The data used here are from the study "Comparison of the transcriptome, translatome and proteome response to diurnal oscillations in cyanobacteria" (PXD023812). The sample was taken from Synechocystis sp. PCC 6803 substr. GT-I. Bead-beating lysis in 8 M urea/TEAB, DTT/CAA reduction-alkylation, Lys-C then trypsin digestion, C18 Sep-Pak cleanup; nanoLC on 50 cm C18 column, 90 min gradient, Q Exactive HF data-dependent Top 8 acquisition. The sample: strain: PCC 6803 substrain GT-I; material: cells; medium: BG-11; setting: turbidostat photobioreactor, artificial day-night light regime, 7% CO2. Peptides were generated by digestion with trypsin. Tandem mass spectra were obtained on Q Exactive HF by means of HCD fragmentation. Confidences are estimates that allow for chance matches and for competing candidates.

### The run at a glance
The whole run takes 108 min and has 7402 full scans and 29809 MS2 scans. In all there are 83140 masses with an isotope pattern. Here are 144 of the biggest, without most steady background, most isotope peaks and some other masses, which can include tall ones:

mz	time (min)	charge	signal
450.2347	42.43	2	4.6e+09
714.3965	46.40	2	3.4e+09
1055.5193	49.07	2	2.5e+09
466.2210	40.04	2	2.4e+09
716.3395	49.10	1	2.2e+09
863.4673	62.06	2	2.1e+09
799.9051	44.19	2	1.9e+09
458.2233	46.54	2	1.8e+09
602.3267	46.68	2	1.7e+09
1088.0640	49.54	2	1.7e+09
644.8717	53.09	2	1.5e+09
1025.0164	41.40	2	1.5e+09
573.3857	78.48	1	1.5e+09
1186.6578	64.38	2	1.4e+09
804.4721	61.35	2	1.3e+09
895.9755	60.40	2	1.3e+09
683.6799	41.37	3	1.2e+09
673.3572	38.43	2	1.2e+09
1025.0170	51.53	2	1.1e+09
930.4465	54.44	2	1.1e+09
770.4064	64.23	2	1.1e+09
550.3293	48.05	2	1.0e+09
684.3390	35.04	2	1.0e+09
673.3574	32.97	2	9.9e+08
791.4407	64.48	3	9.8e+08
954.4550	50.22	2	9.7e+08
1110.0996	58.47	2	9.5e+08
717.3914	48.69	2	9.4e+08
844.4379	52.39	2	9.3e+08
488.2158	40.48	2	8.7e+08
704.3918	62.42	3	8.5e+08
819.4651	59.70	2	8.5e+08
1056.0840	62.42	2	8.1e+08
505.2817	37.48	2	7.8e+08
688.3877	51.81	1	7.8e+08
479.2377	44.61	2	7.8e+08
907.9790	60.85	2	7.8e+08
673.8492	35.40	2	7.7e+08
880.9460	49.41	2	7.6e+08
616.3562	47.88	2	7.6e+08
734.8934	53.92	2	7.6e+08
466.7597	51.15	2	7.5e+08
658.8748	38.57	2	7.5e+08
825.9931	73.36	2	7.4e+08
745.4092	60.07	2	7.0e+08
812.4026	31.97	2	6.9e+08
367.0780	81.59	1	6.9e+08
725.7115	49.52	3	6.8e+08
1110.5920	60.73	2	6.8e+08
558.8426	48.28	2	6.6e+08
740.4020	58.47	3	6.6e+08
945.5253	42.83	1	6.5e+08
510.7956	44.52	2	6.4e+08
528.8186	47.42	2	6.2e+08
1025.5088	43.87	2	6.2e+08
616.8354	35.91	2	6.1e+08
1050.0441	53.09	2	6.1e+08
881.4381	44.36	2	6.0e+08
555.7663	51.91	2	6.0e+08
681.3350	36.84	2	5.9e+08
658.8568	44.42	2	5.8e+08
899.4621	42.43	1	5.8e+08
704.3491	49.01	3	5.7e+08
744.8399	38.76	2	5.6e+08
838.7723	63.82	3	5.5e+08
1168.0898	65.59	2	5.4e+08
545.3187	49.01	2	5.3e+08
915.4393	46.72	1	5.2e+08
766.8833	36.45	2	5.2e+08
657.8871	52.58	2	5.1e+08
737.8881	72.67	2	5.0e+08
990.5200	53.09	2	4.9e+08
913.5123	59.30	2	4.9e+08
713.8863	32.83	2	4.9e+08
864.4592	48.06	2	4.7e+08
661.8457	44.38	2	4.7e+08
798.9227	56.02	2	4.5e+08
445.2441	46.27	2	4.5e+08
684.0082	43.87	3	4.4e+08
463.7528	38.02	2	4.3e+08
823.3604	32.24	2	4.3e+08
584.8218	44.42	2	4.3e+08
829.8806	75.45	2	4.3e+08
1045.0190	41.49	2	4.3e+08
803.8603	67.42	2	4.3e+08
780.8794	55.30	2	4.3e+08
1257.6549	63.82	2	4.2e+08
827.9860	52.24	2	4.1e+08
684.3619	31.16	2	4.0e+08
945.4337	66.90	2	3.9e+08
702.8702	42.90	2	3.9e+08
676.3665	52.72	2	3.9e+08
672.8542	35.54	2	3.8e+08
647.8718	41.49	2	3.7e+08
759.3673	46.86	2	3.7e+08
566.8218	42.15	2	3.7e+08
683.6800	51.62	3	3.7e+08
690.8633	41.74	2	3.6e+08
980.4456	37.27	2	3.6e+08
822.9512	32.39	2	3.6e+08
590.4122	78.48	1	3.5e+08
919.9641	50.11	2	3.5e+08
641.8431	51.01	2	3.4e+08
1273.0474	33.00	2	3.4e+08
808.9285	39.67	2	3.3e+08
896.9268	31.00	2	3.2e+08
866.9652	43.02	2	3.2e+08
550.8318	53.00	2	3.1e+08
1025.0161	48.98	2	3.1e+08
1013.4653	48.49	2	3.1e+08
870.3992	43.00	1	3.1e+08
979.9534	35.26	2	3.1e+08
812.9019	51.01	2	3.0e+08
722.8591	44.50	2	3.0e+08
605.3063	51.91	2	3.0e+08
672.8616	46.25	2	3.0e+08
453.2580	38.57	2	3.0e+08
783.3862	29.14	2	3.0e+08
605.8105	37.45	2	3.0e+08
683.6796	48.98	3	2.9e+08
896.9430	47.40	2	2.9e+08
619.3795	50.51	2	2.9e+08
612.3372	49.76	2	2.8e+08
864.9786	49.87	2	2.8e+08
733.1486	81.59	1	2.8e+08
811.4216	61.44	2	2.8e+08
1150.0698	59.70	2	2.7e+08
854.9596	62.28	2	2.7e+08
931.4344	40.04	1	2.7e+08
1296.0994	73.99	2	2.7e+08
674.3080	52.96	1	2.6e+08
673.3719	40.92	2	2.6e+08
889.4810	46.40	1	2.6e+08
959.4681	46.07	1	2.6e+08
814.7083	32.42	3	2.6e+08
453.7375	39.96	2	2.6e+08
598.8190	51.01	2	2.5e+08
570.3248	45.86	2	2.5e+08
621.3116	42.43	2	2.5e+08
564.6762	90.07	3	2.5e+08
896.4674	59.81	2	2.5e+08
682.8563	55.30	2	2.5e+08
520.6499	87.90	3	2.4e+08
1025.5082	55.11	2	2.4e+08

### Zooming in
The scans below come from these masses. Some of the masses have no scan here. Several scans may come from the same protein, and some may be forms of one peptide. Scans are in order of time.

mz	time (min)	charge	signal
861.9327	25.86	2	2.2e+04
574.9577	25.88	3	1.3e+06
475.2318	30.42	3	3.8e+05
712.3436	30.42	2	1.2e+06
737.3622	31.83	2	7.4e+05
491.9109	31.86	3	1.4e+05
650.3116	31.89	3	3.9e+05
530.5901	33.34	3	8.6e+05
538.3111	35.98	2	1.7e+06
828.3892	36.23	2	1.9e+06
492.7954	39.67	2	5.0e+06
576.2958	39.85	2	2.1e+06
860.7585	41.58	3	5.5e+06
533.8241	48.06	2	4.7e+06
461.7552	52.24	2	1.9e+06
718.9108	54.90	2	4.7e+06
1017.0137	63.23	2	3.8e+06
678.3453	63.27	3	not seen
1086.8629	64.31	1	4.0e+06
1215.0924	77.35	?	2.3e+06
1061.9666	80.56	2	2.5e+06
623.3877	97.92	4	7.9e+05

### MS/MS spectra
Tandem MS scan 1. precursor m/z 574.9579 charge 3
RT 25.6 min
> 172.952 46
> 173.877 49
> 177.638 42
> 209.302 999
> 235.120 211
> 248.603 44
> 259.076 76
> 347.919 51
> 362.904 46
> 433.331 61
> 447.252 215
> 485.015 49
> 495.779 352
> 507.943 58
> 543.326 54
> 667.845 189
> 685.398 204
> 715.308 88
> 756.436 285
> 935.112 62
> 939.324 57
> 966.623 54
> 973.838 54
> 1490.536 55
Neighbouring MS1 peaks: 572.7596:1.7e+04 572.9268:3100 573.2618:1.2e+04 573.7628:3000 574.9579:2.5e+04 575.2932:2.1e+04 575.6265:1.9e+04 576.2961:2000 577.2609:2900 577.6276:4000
Proposed peptides:
1. QM[Oxidation]IGATDPHAAAPGTIR | 0.90
Fragment assignments: internal PH (235.120), b2-NH3 (259.076), y9++ (447.252), y10++ (495.779), y5 (543.326), y14++ (667.845), y7 (685.398), b7-H2O (715.308), y8 (756.436)

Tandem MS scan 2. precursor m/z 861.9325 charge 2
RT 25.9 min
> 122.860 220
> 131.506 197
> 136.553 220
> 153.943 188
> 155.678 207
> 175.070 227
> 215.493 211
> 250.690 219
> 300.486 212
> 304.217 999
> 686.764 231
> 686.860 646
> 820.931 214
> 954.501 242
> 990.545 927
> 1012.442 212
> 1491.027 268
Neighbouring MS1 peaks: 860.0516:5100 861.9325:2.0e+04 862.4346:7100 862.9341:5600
Proposed peptides:
1. QM[Oxidation]IGATDPHAAAPGTIR | 0.60
2. something else | 0.40
Fragment assignments: y10 (990.545)

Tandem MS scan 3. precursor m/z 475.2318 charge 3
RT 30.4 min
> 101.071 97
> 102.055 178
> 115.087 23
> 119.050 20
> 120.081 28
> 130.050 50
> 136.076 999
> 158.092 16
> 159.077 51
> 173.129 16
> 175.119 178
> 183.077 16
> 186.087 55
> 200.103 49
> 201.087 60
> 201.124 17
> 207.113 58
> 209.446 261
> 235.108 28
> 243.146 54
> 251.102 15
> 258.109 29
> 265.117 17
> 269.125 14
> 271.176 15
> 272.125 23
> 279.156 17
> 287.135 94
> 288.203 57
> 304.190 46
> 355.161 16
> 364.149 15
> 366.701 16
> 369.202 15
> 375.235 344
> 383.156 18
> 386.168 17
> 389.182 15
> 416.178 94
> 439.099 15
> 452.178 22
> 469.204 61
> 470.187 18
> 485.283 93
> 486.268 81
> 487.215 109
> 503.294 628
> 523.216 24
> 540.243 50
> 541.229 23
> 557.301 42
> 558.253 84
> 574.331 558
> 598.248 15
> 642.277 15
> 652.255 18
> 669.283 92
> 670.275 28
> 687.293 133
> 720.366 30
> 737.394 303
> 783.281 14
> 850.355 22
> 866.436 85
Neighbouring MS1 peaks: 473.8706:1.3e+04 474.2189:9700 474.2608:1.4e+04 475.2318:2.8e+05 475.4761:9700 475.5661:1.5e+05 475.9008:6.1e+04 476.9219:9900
Proposed peptides:
1. TGQEAAEYAQSLR | 0.99
Fragment assignments: immonium Q (101.071), immonium E (102.055), immonium Y (136.076), y1-NH3 (158.092), b2 (159.077), internal SL-CO (173.129), y1 (175.119), internal EA-H2O (183.077), internal GQ (186.087), internal AQ (200.103), internal EA (201.087), internal SL (201.124), internal YA-CO (207.113), internal YA (235.108), y4-H2O++ (243.146), internal QE (258.109), b3-H2O (269.125), y2-NH3 (271.176), internal EAA (272.125), y5-NH3++ (279.156), b3 (287.135), y2 (288.203), internal AEY (364.149), y6++ (369.202), y3 (375.235), internal GQEA (386.168), b4 (416.178), b5-H2O (469.204), b5-NH3 (470.187), y4-H2O (485.283), y4-NH3 (486.268), b5 (487.215), y4 (503.294), b6-H2O (540.243), b6-NH3 (541.229), y5-NH3 (557.301), b6 (558.253), y5 (574.331), b7-H2O (669.283), b7-NH3 (670.275), b7 (687.293), y6-NH3 (720.366), y6 (737.394), b8 (850.355), y7 (866.436)

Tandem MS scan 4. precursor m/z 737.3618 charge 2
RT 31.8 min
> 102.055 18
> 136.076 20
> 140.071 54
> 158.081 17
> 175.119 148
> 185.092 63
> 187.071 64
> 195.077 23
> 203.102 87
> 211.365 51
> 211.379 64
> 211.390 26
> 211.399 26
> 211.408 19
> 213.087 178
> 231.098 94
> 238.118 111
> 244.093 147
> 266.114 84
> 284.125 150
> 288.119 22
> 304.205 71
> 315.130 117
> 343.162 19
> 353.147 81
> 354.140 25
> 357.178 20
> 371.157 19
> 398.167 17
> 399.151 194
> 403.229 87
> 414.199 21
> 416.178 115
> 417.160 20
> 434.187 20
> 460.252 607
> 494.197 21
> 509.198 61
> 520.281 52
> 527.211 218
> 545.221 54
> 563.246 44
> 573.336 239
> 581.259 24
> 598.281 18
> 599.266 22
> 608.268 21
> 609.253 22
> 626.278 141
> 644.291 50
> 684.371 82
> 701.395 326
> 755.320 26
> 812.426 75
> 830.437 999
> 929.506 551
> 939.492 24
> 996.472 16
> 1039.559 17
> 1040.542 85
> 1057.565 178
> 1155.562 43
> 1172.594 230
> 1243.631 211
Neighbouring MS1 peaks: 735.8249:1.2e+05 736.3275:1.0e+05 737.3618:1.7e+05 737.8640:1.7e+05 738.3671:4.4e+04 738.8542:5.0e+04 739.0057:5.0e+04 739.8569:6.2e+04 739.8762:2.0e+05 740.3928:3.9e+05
Proposed peptides:
1. ETADQVEQIGVER | 0.99
Fragment assignments: a1 (102.055), y1 (175.119), internal AD (187.071), a2 (203.102), b2-H2O (213.087), b2 (231.098), internal DQ (244.093), b3-H2O (284.125), internal TAD (288.119), internal ADQ (315.130), internal DQV (343.162), internal QVE (357.178), b4-H2O (399.151), y3 (403.229), internal ADQV (414.199), internal TADQ (416.178), b4 (417.160), y4 (460.252), y9-H2O++ (520.281), b5-H2O (527.211), b5 (545.221), y5 (573.336), b6-H2O (626.278), b6 (644.291), y6-NH3 (684.371), y6 (701.395), b7-H2O (755.320), y7-H2O (812.426), y7 (830.437), y8 (929.506), b9-H2O (996.472), y9-H2O (1039.559), y9-NH3 (1040.542), y9 (1057.565), y10-NH3 (1155.562), y10 (1172.594), y11 (1243.631)

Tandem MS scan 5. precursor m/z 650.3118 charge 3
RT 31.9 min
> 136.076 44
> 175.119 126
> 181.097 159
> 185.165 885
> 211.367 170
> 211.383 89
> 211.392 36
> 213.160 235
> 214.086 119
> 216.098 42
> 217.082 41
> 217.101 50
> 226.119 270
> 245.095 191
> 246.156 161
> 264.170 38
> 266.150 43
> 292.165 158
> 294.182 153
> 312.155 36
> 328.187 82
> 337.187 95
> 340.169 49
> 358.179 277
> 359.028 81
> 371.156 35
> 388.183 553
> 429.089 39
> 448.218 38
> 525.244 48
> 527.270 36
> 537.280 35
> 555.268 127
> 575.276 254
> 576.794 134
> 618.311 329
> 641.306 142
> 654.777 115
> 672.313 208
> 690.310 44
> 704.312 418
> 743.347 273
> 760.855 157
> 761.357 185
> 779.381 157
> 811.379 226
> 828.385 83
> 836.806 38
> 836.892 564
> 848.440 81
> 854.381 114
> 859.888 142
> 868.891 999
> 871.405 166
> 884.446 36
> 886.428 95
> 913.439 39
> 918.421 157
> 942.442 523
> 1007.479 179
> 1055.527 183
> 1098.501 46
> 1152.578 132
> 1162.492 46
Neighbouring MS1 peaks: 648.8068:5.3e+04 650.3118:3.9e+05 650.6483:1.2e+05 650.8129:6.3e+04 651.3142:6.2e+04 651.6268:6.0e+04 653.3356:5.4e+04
Proposed peptides:
1. LVDTLVERGEM[Oxidation]N[Deamidated]AEEAR | 0.99
Fragment assignments: y1 (175.119), a2 (185.165), b2 (213.160), internal DT (217.082), y2 (246.156), b3 (328.187), y5 (575.276), y11++ (654.777), y12-CH4SO++ (672.313), y6 (690.310), y12++ (704.312), y13++ (760.855), y13++ iso1 (761.357), y14-CH4SO++ (779.381), y14++ (811.379), y15-CH4SO++ (836.892), y15-H2O++ (859.888), y15++ (868.891), y16-CH4SO++ (886.428), y16++ (918.421)

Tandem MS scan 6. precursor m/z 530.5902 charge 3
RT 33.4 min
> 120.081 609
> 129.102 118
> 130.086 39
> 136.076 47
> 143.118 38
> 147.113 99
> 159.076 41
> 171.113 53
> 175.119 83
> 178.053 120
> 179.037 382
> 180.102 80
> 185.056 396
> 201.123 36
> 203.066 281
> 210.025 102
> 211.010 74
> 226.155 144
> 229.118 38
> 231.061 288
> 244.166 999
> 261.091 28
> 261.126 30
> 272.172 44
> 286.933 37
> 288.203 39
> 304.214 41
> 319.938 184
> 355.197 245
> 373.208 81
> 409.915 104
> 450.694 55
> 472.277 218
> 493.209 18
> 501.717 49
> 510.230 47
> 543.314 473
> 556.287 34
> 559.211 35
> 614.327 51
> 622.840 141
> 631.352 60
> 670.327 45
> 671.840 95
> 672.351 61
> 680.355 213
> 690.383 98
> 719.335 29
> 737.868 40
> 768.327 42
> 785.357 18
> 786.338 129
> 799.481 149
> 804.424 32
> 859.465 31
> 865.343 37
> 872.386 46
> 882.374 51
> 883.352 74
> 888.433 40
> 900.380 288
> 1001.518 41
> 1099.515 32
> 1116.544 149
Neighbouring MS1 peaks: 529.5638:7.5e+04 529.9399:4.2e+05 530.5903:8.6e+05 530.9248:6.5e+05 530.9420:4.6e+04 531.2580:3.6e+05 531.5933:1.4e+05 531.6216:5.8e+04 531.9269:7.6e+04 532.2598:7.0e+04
Proposed peptides:
1. DDDGRLNNFAVEPK | 0.99
Fragment assignments: immonium F (120.081), y1-H2O (129.102), y1-NH3 (130.086), internal AV-CO (143.118), y1 (147.113), internal AV (171.113), internal VE-CO (201.123), a2 (203.066), y2-H2O (226.155), internal VE (229.118), b2 (231.061), y2 (244.166), y3-H2O (355.197), y3 (373.208), b8++ (450.694), y4 (472.277), y5 (543.314), b5 (559.211), y11-NH3++ (614.327), y11++ (622.840), y12-NH3++ (671.840), y12++ (680.355), y6 (690.383), y13++ (737.868), b7-H2O (768.327), b7 (786.338), y7 (804.424), a8 (872.386), b8-H2O (882.374), b8-NH3 (883.352), b8 (900.380)

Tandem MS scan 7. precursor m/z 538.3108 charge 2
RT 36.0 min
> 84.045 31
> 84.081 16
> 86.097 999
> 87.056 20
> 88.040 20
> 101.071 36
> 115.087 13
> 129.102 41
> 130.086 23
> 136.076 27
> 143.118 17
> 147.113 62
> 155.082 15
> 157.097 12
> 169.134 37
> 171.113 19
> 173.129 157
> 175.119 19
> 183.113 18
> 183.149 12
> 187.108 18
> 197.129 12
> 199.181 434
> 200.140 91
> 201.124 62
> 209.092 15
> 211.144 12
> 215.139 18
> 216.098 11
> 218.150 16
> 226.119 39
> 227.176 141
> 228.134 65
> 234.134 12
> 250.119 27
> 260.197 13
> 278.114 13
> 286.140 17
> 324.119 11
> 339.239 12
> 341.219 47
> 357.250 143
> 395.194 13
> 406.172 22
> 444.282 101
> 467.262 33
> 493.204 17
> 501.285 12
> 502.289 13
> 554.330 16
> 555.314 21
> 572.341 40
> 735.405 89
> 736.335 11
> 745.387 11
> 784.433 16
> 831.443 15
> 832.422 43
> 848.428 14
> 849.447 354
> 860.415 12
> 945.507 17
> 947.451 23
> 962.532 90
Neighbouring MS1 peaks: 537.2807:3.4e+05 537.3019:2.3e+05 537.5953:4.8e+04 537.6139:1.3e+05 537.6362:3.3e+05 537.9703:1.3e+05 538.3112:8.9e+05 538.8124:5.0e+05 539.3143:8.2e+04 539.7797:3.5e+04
Proposed peptides:
1. ILNYQSPLK | 0.99
Fragment assignments: immonium Q-NH3 (84.045), immonium K-NH3 (84.081), immonium L/I (86.097), immonium N (87.056), immonium Q (101.071), y1-H2O (129.102), y1-NH3 (130.086), immonium Y (136.076), y1 (147.113), internal PL-CO (183.149), a2 (199.181), internal LN-CO (200.140), internal PL (211.144), internal QS (216.098), b2 (227.176), internal LN (228.134), internal NY-CO (250.119), y2 (260.197), internal NY (278.114), y3-H2O (339.239), b3 (341.219), y3 (357.250), internal NYQ (406.172), y4 (444.282), internal NYQS (493.204), y5-H2O (554.330), y5-NH3 (555.314), y5 (572.341), y6 (735.405), y7-H2O (831.443), y7-NH3 (832.422), y7 (849.447), y8-NH3 (945.507), y8 (962.532)

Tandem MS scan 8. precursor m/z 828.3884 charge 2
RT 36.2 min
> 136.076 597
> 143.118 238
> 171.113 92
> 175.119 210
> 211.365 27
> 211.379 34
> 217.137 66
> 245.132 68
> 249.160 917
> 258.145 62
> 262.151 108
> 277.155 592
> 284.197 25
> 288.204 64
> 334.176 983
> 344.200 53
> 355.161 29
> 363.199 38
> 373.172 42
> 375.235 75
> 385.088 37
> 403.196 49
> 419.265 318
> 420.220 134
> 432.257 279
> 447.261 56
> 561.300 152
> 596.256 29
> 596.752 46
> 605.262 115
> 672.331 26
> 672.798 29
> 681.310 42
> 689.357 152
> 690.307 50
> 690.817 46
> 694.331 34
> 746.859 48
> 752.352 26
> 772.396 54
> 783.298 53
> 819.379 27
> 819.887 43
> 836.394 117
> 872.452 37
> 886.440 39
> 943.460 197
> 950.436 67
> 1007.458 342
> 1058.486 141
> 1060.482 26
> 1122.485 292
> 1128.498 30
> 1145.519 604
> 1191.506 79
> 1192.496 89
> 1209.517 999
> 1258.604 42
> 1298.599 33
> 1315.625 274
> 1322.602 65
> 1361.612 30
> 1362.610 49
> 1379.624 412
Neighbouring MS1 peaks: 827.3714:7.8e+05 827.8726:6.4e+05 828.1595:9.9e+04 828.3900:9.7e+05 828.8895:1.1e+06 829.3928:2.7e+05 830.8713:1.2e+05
Proposed peptides:
1. YLGISDGNM[Oxidation]QEGSLR | 0.99
Fragment assignments: immonium Y (136.076), internal LG-CO (143.118), internal LG (171.113), y1 (175.119), a2 (249.160), internal GIS (258.145), b2 (277.155), internal LGI (284.197), y2 (288.204), b3 (334.176), internal GISD (373.172), y3 (375.235), a4 (419.265), y4 (432.257), b4 (447.261), y5 (561.300), y11-H2O++ (596.256), y11-NH3++ (596.752), y11++ (605.262), y6-NH3 (672.331), y13-H2O++ (681.310), y6 (689.357), y14++ (746.859), y7-CH4SO (772.396), p-H2O++ (819.379), p-H2O++ iso1 (819.887), y7 (836.394), y8-CH4SO (886.440), y9-CH4SO (943.460), y8 (950.436), y9 (1007.458), y10-CH4SO (1058.486), y10 (1122.485), y11-CH4SO (1145.519), y11-H2O (1191.506), y11-NH3 (1192.496), y11 (1209.517), y12-CH4SO (1258.604), y13-CH4SO (1315.625), y12 (1322.602), y13-H2O (1361.612), y13-H2O iso1 (1362.610), y13 (1379.624)

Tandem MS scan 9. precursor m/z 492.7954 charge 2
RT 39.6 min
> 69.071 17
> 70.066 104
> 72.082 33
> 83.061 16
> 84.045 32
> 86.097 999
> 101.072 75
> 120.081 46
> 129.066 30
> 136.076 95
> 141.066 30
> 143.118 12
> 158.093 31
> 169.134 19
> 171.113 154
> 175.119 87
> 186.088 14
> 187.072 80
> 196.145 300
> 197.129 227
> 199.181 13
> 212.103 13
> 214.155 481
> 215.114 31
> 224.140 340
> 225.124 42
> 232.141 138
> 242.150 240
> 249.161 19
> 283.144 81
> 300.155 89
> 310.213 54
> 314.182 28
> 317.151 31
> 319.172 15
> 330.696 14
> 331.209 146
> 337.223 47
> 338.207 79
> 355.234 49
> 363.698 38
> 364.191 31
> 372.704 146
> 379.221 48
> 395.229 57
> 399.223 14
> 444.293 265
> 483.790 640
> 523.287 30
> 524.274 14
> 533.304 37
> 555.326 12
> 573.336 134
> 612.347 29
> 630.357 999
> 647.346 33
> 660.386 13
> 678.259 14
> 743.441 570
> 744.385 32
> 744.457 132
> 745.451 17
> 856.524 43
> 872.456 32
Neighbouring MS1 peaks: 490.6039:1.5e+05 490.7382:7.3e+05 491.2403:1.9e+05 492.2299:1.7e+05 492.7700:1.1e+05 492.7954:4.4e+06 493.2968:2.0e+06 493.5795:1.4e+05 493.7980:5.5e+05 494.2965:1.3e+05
Proposed peptides:
1. QLIGEIVGR | 0.99
Fragment assignments: immonium V (72.082), immonium E-H2O (84.045), immonium L/I (86.097), a1 (101.072), internal IG-CO (143.118), y1-NH3 (158.093), internal IG (171.113), y1 (175.119), internal GE (187.072), a2 (214.155), y2-NH3 (215.114), b2-H2O (224.140), b2-NH3 (225.124), y2 (232.141), b2 (242.150), internal IGE (300.155), y3-NH3 (314.182), y3 (331.209), b3-H2O (337.223), b3-NH3 (338.207), b3 (355.234), b4-NH3 (395.229), internal GEIV (399.223), y4 (444.293), p-H2O++ (483.790), b5-H2O (523.287), b5-NH3 (524.274), y5-H2O (555.326), y5 (573.336), y6-H2O (612.347), y6 (630.357), y7 (743.441), y8 (856.524)

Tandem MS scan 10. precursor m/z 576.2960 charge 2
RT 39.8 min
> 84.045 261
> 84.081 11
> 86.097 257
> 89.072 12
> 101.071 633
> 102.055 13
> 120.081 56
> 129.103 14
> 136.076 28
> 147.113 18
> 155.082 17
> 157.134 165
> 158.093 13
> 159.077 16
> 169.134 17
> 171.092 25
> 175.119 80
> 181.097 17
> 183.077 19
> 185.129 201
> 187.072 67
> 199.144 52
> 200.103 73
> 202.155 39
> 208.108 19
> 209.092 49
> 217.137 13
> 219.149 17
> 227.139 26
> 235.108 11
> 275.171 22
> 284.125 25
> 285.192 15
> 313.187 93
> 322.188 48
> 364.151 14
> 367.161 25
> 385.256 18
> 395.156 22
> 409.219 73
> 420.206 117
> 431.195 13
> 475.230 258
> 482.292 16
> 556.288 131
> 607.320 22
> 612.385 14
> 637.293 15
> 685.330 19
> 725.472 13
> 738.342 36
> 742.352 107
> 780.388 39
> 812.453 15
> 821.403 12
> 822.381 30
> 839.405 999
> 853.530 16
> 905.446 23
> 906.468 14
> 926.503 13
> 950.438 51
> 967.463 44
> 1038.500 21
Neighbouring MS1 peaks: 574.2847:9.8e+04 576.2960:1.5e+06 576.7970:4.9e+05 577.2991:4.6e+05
Proposed peptides:
1. LAQPGEFSFR | 0.99
Fragment assignments: immonium E-H2O (84.045), immonium L/I (86.097), immonium Q (101.071), immonium E (102.055), immonium F (120.081), internal PG (155.082), a2 (157.134), y1-NH3 (158.093), internal GE-CO (159.077), y1 (175.119), b2 (185.129), internal GE (187.072), internal AQ (200.103), internal FS (235.108), internal PGE (284.125), a3 (285.192), b3 (313.187), y2 (322.188), internal EFS (364.151), y3 (409.219), y7++ (420.206), internal PGEF (431.195), y8-H2O++ (475.230), y4 (556.288), y5 (685.330), y6 (742.352), y7-NH3 (822.381), y7 (839.405), y8-NH3 (950.438), y8 (967.463), y9 (1038.500)

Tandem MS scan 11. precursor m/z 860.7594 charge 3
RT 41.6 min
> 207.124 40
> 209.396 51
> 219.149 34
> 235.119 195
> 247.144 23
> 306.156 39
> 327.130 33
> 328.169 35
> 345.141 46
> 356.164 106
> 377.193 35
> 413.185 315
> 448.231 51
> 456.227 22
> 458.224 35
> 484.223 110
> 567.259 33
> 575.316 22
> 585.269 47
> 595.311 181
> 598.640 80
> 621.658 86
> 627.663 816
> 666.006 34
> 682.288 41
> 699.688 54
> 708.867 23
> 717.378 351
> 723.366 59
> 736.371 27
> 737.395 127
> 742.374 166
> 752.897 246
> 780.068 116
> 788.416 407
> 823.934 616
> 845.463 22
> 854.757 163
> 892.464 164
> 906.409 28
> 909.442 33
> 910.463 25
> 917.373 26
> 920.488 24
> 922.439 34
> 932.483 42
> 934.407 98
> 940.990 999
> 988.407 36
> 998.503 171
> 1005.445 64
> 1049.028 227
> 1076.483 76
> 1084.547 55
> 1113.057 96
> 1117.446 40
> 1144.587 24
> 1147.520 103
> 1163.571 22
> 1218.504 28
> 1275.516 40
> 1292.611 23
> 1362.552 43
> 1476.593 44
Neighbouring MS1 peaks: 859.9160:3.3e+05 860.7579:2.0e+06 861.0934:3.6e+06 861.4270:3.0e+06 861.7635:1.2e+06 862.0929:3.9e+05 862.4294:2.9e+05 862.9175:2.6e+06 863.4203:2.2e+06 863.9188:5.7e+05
Proposed peptides:
1. [Gln->pyro-Glu]-QMIGATDPHAAAPGTIRGDYGVSVGR | 0.90
Fragment assignments: internal PH-CO (207.124), internal PH (235.119), internal PHA (306.156), a3 (328.169), internal GATD (345.141), b3 (356.164), internal PHAA (377.193), b4 (413.185), internal PHAAA (448.231), a5 (456.227), b5 (484.223), b6-H2O (567.259), b6 (585.269), b7-H2O (682.288), y14-NH3++ (708.867), y14++ (717.378), y7 (737.395), y23+++ (742.374), y15++ (752.897), y24+++ (780.068), y16++ (788.416), y17++ (823.934), p-H2O+++ (854.757), y18++ (892.464), a9 (906.409), y9 (909.442), b9-NH3 (917.373), b19++ (922.439), y19-NH3++ (932.483), b9 (934.407), y19++ (940.990), y20++ (998.503), b10 (1005.445), y21++ (1049.028), b11 (1076.483), y22++ (1084.547), y23++ (1113.057), b12 (1147.520)

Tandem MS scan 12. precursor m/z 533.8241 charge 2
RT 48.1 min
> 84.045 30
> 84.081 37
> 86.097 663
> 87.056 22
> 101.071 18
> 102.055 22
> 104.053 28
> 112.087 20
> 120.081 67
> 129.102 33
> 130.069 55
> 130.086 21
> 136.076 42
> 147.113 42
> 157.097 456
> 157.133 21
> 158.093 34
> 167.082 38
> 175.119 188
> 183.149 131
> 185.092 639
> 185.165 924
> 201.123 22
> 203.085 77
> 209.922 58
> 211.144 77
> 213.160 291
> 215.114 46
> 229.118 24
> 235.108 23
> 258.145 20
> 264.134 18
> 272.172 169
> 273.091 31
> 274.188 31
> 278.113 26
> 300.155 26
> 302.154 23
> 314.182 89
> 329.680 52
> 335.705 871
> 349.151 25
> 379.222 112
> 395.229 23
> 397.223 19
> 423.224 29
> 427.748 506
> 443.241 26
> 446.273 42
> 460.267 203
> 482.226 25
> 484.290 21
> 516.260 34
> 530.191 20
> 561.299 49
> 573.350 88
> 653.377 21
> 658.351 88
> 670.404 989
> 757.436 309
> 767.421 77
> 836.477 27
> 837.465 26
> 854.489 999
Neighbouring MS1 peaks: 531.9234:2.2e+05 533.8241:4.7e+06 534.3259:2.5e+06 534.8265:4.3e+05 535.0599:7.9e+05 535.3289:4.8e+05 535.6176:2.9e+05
Proposed peptides:
1. VLPSPIWVR | 0.99
Fragment assignments: immonium L/I (86.097), immonium R-NH3 (112.087), internal PS-CO (157.097), y1-NH3 (158.093), internal PS-H2O (167.082), y1 (175.119), internal LP-CO (183.149), internal PS (185.092), a2 (185.165), internal LP (211.144), b2 (213.160), y2 (274.188), y5++ (335.705), y6++ (379.222), internal LPSP (395.229), internal PIW (397.223), y7++ (427.748), y3-NH3 (443.241), y3 (460.267), y8++ (484.290), y4 (573.350), y5-NH3 (653.377), y5 (670.404), y6 (757.436), y7-H2O (836.477), y7-NH3 (837.465), y7 (854.489)

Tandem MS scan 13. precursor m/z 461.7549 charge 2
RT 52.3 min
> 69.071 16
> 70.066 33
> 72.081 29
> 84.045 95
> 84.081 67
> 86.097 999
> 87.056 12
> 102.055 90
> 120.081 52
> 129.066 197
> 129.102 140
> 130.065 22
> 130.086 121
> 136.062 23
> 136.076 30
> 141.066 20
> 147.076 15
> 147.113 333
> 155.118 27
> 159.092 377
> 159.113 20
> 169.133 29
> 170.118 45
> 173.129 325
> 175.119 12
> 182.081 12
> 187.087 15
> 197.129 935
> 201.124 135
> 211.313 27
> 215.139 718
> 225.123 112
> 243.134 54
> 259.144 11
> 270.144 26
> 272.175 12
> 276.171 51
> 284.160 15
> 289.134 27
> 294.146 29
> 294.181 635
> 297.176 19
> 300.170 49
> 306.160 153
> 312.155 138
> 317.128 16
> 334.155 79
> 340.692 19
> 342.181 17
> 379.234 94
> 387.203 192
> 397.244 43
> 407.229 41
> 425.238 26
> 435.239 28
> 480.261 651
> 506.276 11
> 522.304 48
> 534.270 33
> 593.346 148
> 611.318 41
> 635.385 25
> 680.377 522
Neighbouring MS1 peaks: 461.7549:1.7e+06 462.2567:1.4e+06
Proposed peptides:
1. EISLWFK | 0.99
Fragment assignments: immonium E-H2O (84.045), immonium K-NH3 (84.081), immonium L/I (86.097), a1 (102.055), immonium F (120.081), y1-H2O (129.102), y1-NH3 (130.086), y1 (147.113), immonium W (159.092), internal IS-CO (173.129), internal IS (201.124), a2 (215.139), b2-H2O (225.123), b2 (243.134), internal LW-CO (272.175), y2-H2O (276.171), y2 (294.181), y4++ (297.176), internal LW (300.170), internal WF-CO (306.160), b3-H2O (312.155), internal WF (334.155), y5++ (340.692), internal SLW (387.203), b4-H2O (425.238), y3 (480.261), internal SLWF (534.270), y4 (593.346), b5-H2O (611.318), y5 (680.377)

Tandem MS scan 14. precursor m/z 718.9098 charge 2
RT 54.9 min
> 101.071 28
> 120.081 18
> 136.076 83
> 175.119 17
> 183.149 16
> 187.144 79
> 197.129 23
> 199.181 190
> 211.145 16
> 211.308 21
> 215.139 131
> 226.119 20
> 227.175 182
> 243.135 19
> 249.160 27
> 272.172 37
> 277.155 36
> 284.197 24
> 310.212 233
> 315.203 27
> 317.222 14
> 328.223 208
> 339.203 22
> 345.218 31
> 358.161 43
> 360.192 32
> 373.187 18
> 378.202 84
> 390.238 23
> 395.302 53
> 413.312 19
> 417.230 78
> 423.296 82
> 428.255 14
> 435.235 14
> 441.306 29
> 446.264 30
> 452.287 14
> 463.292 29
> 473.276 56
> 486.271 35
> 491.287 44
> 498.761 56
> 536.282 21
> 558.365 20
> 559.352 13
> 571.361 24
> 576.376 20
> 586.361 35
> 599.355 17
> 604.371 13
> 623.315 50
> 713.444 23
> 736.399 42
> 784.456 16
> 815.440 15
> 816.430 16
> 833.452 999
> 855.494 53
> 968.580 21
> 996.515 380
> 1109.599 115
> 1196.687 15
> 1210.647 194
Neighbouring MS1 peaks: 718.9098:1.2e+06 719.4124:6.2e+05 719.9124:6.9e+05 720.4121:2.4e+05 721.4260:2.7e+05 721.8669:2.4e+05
Proposed peptides:
1. LLTLYPLSTYPR | 0.99
Fragment assignments: immonium Y (136.076), y1 (175.119), internal PL-CO (183.149), internal LT-CO (187.144), internal LT-H2O (197.129), a2 (199.181), internal PL (211.145), internal LT (215.139), b2 (227.175), internal LY-CO (249.160), y2 (272.172), internal LY (277.155), b3-H2O (310.212), b3 (328.223), y6-NH3++ (360.192), internal TLY (378.202), a4 (413.312), y7++ (417.230), b4-H2O (423.296), y3 (435.235), b4 (441.306), internal LTLY (491.287), y8++ (498.761), y4 (536.282), a5 (576.376), b5-H2O (586.361), b5 (604.371), y5 (623.315), y6 (736.399), y7-H2O (815.440), y7-NH3 (816.430), y7 (833.452), y8 (996.515), y9 (1109.599), y10 (1210.647)

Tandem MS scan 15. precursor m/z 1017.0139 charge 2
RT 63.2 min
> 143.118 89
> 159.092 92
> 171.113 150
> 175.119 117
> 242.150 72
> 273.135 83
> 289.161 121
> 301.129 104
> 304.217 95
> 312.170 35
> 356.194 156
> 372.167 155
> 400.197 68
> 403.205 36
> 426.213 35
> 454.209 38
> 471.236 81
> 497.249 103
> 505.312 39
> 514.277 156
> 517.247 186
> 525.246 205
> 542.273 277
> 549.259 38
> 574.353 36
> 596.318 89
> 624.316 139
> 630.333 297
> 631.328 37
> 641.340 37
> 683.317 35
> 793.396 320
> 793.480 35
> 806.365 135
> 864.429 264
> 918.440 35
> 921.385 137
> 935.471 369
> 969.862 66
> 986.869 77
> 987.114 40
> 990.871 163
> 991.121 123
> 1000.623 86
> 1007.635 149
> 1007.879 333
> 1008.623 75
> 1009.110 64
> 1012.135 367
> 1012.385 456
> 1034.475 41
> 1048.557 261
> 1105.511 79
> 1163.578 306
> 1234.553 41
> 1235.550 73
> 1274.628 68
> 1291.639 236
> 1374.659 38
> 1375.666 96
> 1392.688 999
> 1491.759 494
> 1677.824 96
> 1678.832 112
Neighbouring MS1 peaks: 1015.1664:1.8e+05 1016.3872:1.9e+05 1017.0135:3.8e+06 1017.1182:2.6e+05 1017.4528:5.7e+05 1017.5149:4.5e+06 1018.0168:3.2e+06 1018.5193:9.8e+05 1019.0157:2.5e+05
Proposed peptides:
1. AVANWVTQDIAAYLNNNR | 0.99
Fragment assignments: a2 (143.118), immonium W (159.092), b2 (171.113), y1 (175.119), b3 (242.150), internal NW-CO (273.135), y2 (289.161), internal NW (301.129), b4 (356.194), internal ANW (372.167), internal NWV (400.197), y3 (403.205), internal VANW (471.236), a5 (514.277), y4 (517.247), b5-NH3 (525.246), b5 (542.273), b6-NH3 (624.316), y5 (630.333), b6 (641.340), y6 (793.396), y7 (864.429), y8-NH3 (918.440), y8 (935.471), y9 (1048.557), y10 (1163.578), y11 (1291.639), y12-NH3 (1375.666), y12 (1392.688), y13 (1491.759), y14 (1677.824), y14 iso1 (1678.832)

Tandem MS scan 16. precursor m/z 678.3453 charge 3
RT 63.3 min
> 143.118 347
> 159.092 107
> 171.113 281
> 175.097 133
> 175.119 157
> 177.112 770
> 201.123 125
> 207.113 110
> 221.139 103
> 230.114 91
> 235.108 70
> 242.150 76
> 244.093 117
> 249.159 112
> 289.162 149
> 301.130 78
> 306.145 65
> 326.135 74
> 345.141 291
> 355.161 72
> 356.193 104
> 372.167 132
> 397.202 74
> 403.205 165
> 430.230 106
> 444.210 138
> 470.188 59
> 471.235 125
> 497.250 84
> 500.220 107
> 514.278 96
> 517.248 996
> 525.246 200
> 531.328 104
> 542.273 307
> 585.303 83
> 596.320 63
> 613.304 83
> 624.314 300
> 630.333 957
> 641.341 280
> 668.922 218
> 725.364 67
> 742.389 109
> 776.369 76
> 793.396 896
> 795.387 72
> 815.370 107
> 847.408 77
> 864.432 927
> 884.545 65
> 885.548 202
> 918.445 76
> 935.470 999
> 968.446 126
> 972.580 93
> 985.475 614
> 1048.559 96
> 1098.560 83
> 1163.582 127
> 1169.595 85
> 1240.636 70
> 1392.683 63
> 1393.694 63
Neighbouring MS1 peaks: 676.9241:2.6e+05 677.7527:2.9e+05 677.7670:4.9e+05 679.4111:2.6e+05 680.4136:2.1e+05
Same neutral mass as scan 15, in a different charge state and at about the same time. Recurring here: that scan's y4, y5, y6, y7, y8, y9, y10 and y12.
Proposed peptides:
1. AVANWVTQDIAAYLNNNR | 0.99
Fragment assignments: a2 (143.118), immonium W (159.092), b2 (171.113), y1 (175.119), internal VT (201.123), internal AY-CO (207.113), internal TQ (230.114), internal AY (235.108), b3 (242.150), internal QD (244.093), y2 (289.162), internal NW (301.130), internal AAY (306.145), internal TQD (345.141), b4 (356.193), internal ANW (372.167), y6++ (397.202), y3 (403.205), internal VTQD (444.210), internal VANW (471.235), y4-NH3 (500.220), a5 (514.278), y4 (517.248), b5-NH3 (525.246), b5 (542.273), y5-NH3 (613.304), b6-NH3 (624.314), y5 (630.333), b6 (641.341), b7-NH3 (725.364), b7 (742.389), y6-NH3 (776.369), y6 (793.396), y7-NH3 (847.408), y7 (864.432), y8-NH3 (918.445), y8 (935.470), b9-NH3 (968.446), b9 (985.475), y9 (1048.559), b10 (1098.560), y10 (1163.582), b11 (1169.595), b12 (1240.636), y12 (1392.683), y12 iso1 (1393.694)

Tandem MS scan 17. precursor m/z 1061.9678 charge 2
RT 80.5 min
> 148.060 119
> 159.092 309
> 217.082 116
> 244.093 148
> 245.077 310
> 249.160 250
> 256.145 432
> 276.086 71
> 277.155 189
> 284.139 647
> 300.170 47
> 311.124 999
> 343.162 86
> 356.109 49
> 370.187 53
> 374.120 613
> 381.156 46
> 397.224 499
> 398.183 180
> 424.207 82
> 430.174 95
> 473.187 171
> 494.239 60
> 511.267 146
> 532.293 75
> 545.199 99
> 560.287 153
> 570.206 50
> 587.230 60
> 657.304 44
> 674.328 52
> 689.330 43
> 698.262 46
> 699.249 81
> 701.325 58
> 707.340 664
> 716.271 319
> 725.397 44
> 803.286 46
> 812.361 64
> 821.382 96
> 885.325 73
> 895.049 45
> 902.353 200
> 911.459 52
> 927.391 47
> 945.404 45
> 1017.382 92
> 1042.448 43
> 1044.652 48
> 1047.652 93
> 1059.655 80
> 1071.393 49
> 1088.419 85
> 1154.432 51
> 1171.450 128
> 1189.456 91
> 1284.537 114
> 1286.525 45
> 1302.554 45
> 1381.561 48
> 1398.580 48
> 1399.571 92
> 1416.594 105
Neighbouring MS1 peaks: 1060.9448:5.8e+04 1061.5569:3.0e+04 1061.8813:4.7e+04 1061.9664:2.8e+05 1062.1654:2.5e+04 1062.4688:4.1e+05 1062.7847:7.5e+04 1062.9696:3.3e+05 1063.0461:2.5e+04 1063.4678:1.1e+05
Proposed peptides:
1. DEEVNEWDATLNPWLYE | 0.99
Fragment assignments: y1 (148.060), immonium W (159.092), a2 (217.082), internal NE (244.093), b2 (245.077), internal LY-CO (249.160), internal PW-CO (256.145), internal LY (277.155), internal PW (284.139), internal WL (300.170), y2 (311.124), internal EVN (343.162), b3-H2O (356.109), b3 (374.120), internal PWL (397.224), internal NPW (398.183), y3 (424.207), internal NEW (430.174), b4 (473.187), internal LNPW (511.267), internal NEWD (545.199), internal PWLY (560.287), b5-NH3 (570.206), b5 (587.230), y5-H2O (689.330), b6-H2O (698.262), b6-NH3 (699.249), y5 (707.340), b6 (716.271), y6 (821.382), b7-NH3 (885.325), b7 (902.353), b8 (1017.382), b9-NH3 (1071.393), b9 (1088.419), b10-H2O (1171.450), b10 (1189.456), b11-H2O (1284.537), b11 (1302.554), b12-H2O (1398.580), b12-NH3 (1399.571), b12 (1416.594)

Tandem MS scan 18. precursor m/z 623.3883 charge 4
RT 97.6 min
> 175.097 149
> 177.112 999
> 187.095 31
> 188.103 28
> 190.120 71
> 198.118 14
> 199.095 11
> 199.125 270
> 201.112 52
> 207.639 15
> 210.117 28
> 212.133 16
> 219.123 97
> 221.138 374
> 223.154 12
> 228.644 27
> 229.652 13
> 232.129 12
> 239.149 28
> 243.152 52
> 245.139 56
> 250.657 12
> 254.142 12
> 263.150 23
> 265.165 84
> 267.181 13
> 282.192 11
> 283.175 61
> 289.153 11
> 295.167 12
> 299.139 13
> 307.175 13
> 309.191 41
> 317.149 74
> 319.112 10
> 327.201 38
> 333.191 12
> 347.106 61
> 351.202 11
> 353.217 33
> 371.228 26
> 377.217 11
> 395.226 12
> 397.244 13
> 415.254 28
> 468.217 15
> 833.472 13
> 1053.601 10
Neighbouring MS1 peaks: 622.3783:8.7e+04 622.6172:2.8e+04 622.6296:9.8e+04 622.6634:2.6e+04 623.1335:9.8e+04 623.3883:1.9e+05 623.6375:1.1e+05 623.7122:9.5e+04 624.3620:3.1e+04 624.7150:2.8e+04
Proposed peptides: unidentified

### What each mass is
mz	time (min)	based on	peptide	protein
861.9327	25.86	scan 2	QM[Oxidation]IGATDPHAAAPGTIR (uncertain)	ndk, if the peptide is right
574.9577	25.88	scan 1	QM[Oxidation]IGATDPHAAAPGTIR	ndk
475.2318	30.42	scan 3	TGQEAAEYAQSLR	gatB
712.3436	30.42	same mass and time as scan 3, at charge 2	TGQEAAEYAQSLR	gatB
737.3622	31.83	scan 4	ETADQVEQIGVER	mnmE
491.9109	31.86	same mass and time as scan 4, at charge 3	ETADQVEQIGVER	mnmE
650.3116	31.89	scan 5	LVDTLVERGEM[Oxidation]N[Deamidated]AEEAR	Slr0455 protein (P74694)
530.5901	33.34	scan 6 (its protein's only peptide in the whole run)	DDDGRLNNFAVEPK	psb34 (rests on one peptide)
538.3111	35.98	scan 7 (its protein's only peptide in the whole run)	ILNYQSPLK	Fibrillin (P73219) (rests on one peptide)
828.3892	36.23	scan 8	YLGISDGNM[Oxidation]QEGSLR	gatB
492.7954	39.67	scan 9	QLIGEIVGR	ndk
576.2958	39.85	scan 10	LAQPGEFSFR	mnmE
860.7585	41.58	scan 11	[Gln->pyro-Glu]-QMIGATDPHAAAPGTIRGDYGVSVGR	ndk
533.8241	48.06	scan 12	VLPSPIWVR	CRISPR type III-associated protein domain-containing protein (Q6ZEB3)
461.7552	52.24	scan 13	EISLWFK	ndk
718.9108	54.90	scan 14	LLTLYPLSTYPR	nnr
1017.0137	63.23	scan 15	AVANWVTQDIAAYLNNNR	gatB
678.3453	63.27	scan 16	AVANWVTQDIAAYLNNNR	gatB
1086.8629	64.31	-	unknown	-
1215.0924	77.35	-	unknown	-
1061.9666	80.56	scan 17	DEEVNEWDATLNPWLYE	ndk
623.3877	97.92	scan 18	unknown	-

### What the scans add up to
- Scans 1, 9, 11, 13 and 17: 5 peptides of Nucleoside diphosphate kinase (ndk, P74494). These scans cover residues 16-24, 86-111 and 126-149 of its 149 residues. Scan 2 may belong here too.
- Scans 3, 8, 15 and 16: 3 peptides of Aspartyl/glutamyl-tRNA(Asn/Gln) amidotransferase subunit B (gatB, P74215). These scans cover residues 179-191, 196-210 and 359-376 of its 495 residues.
- Scans 4 and 10: 2 peptides of tRNA modification GTPase MnmE (mnmE, P73839). These scans cover residues 111-120 and 281-293 of its 456 residues.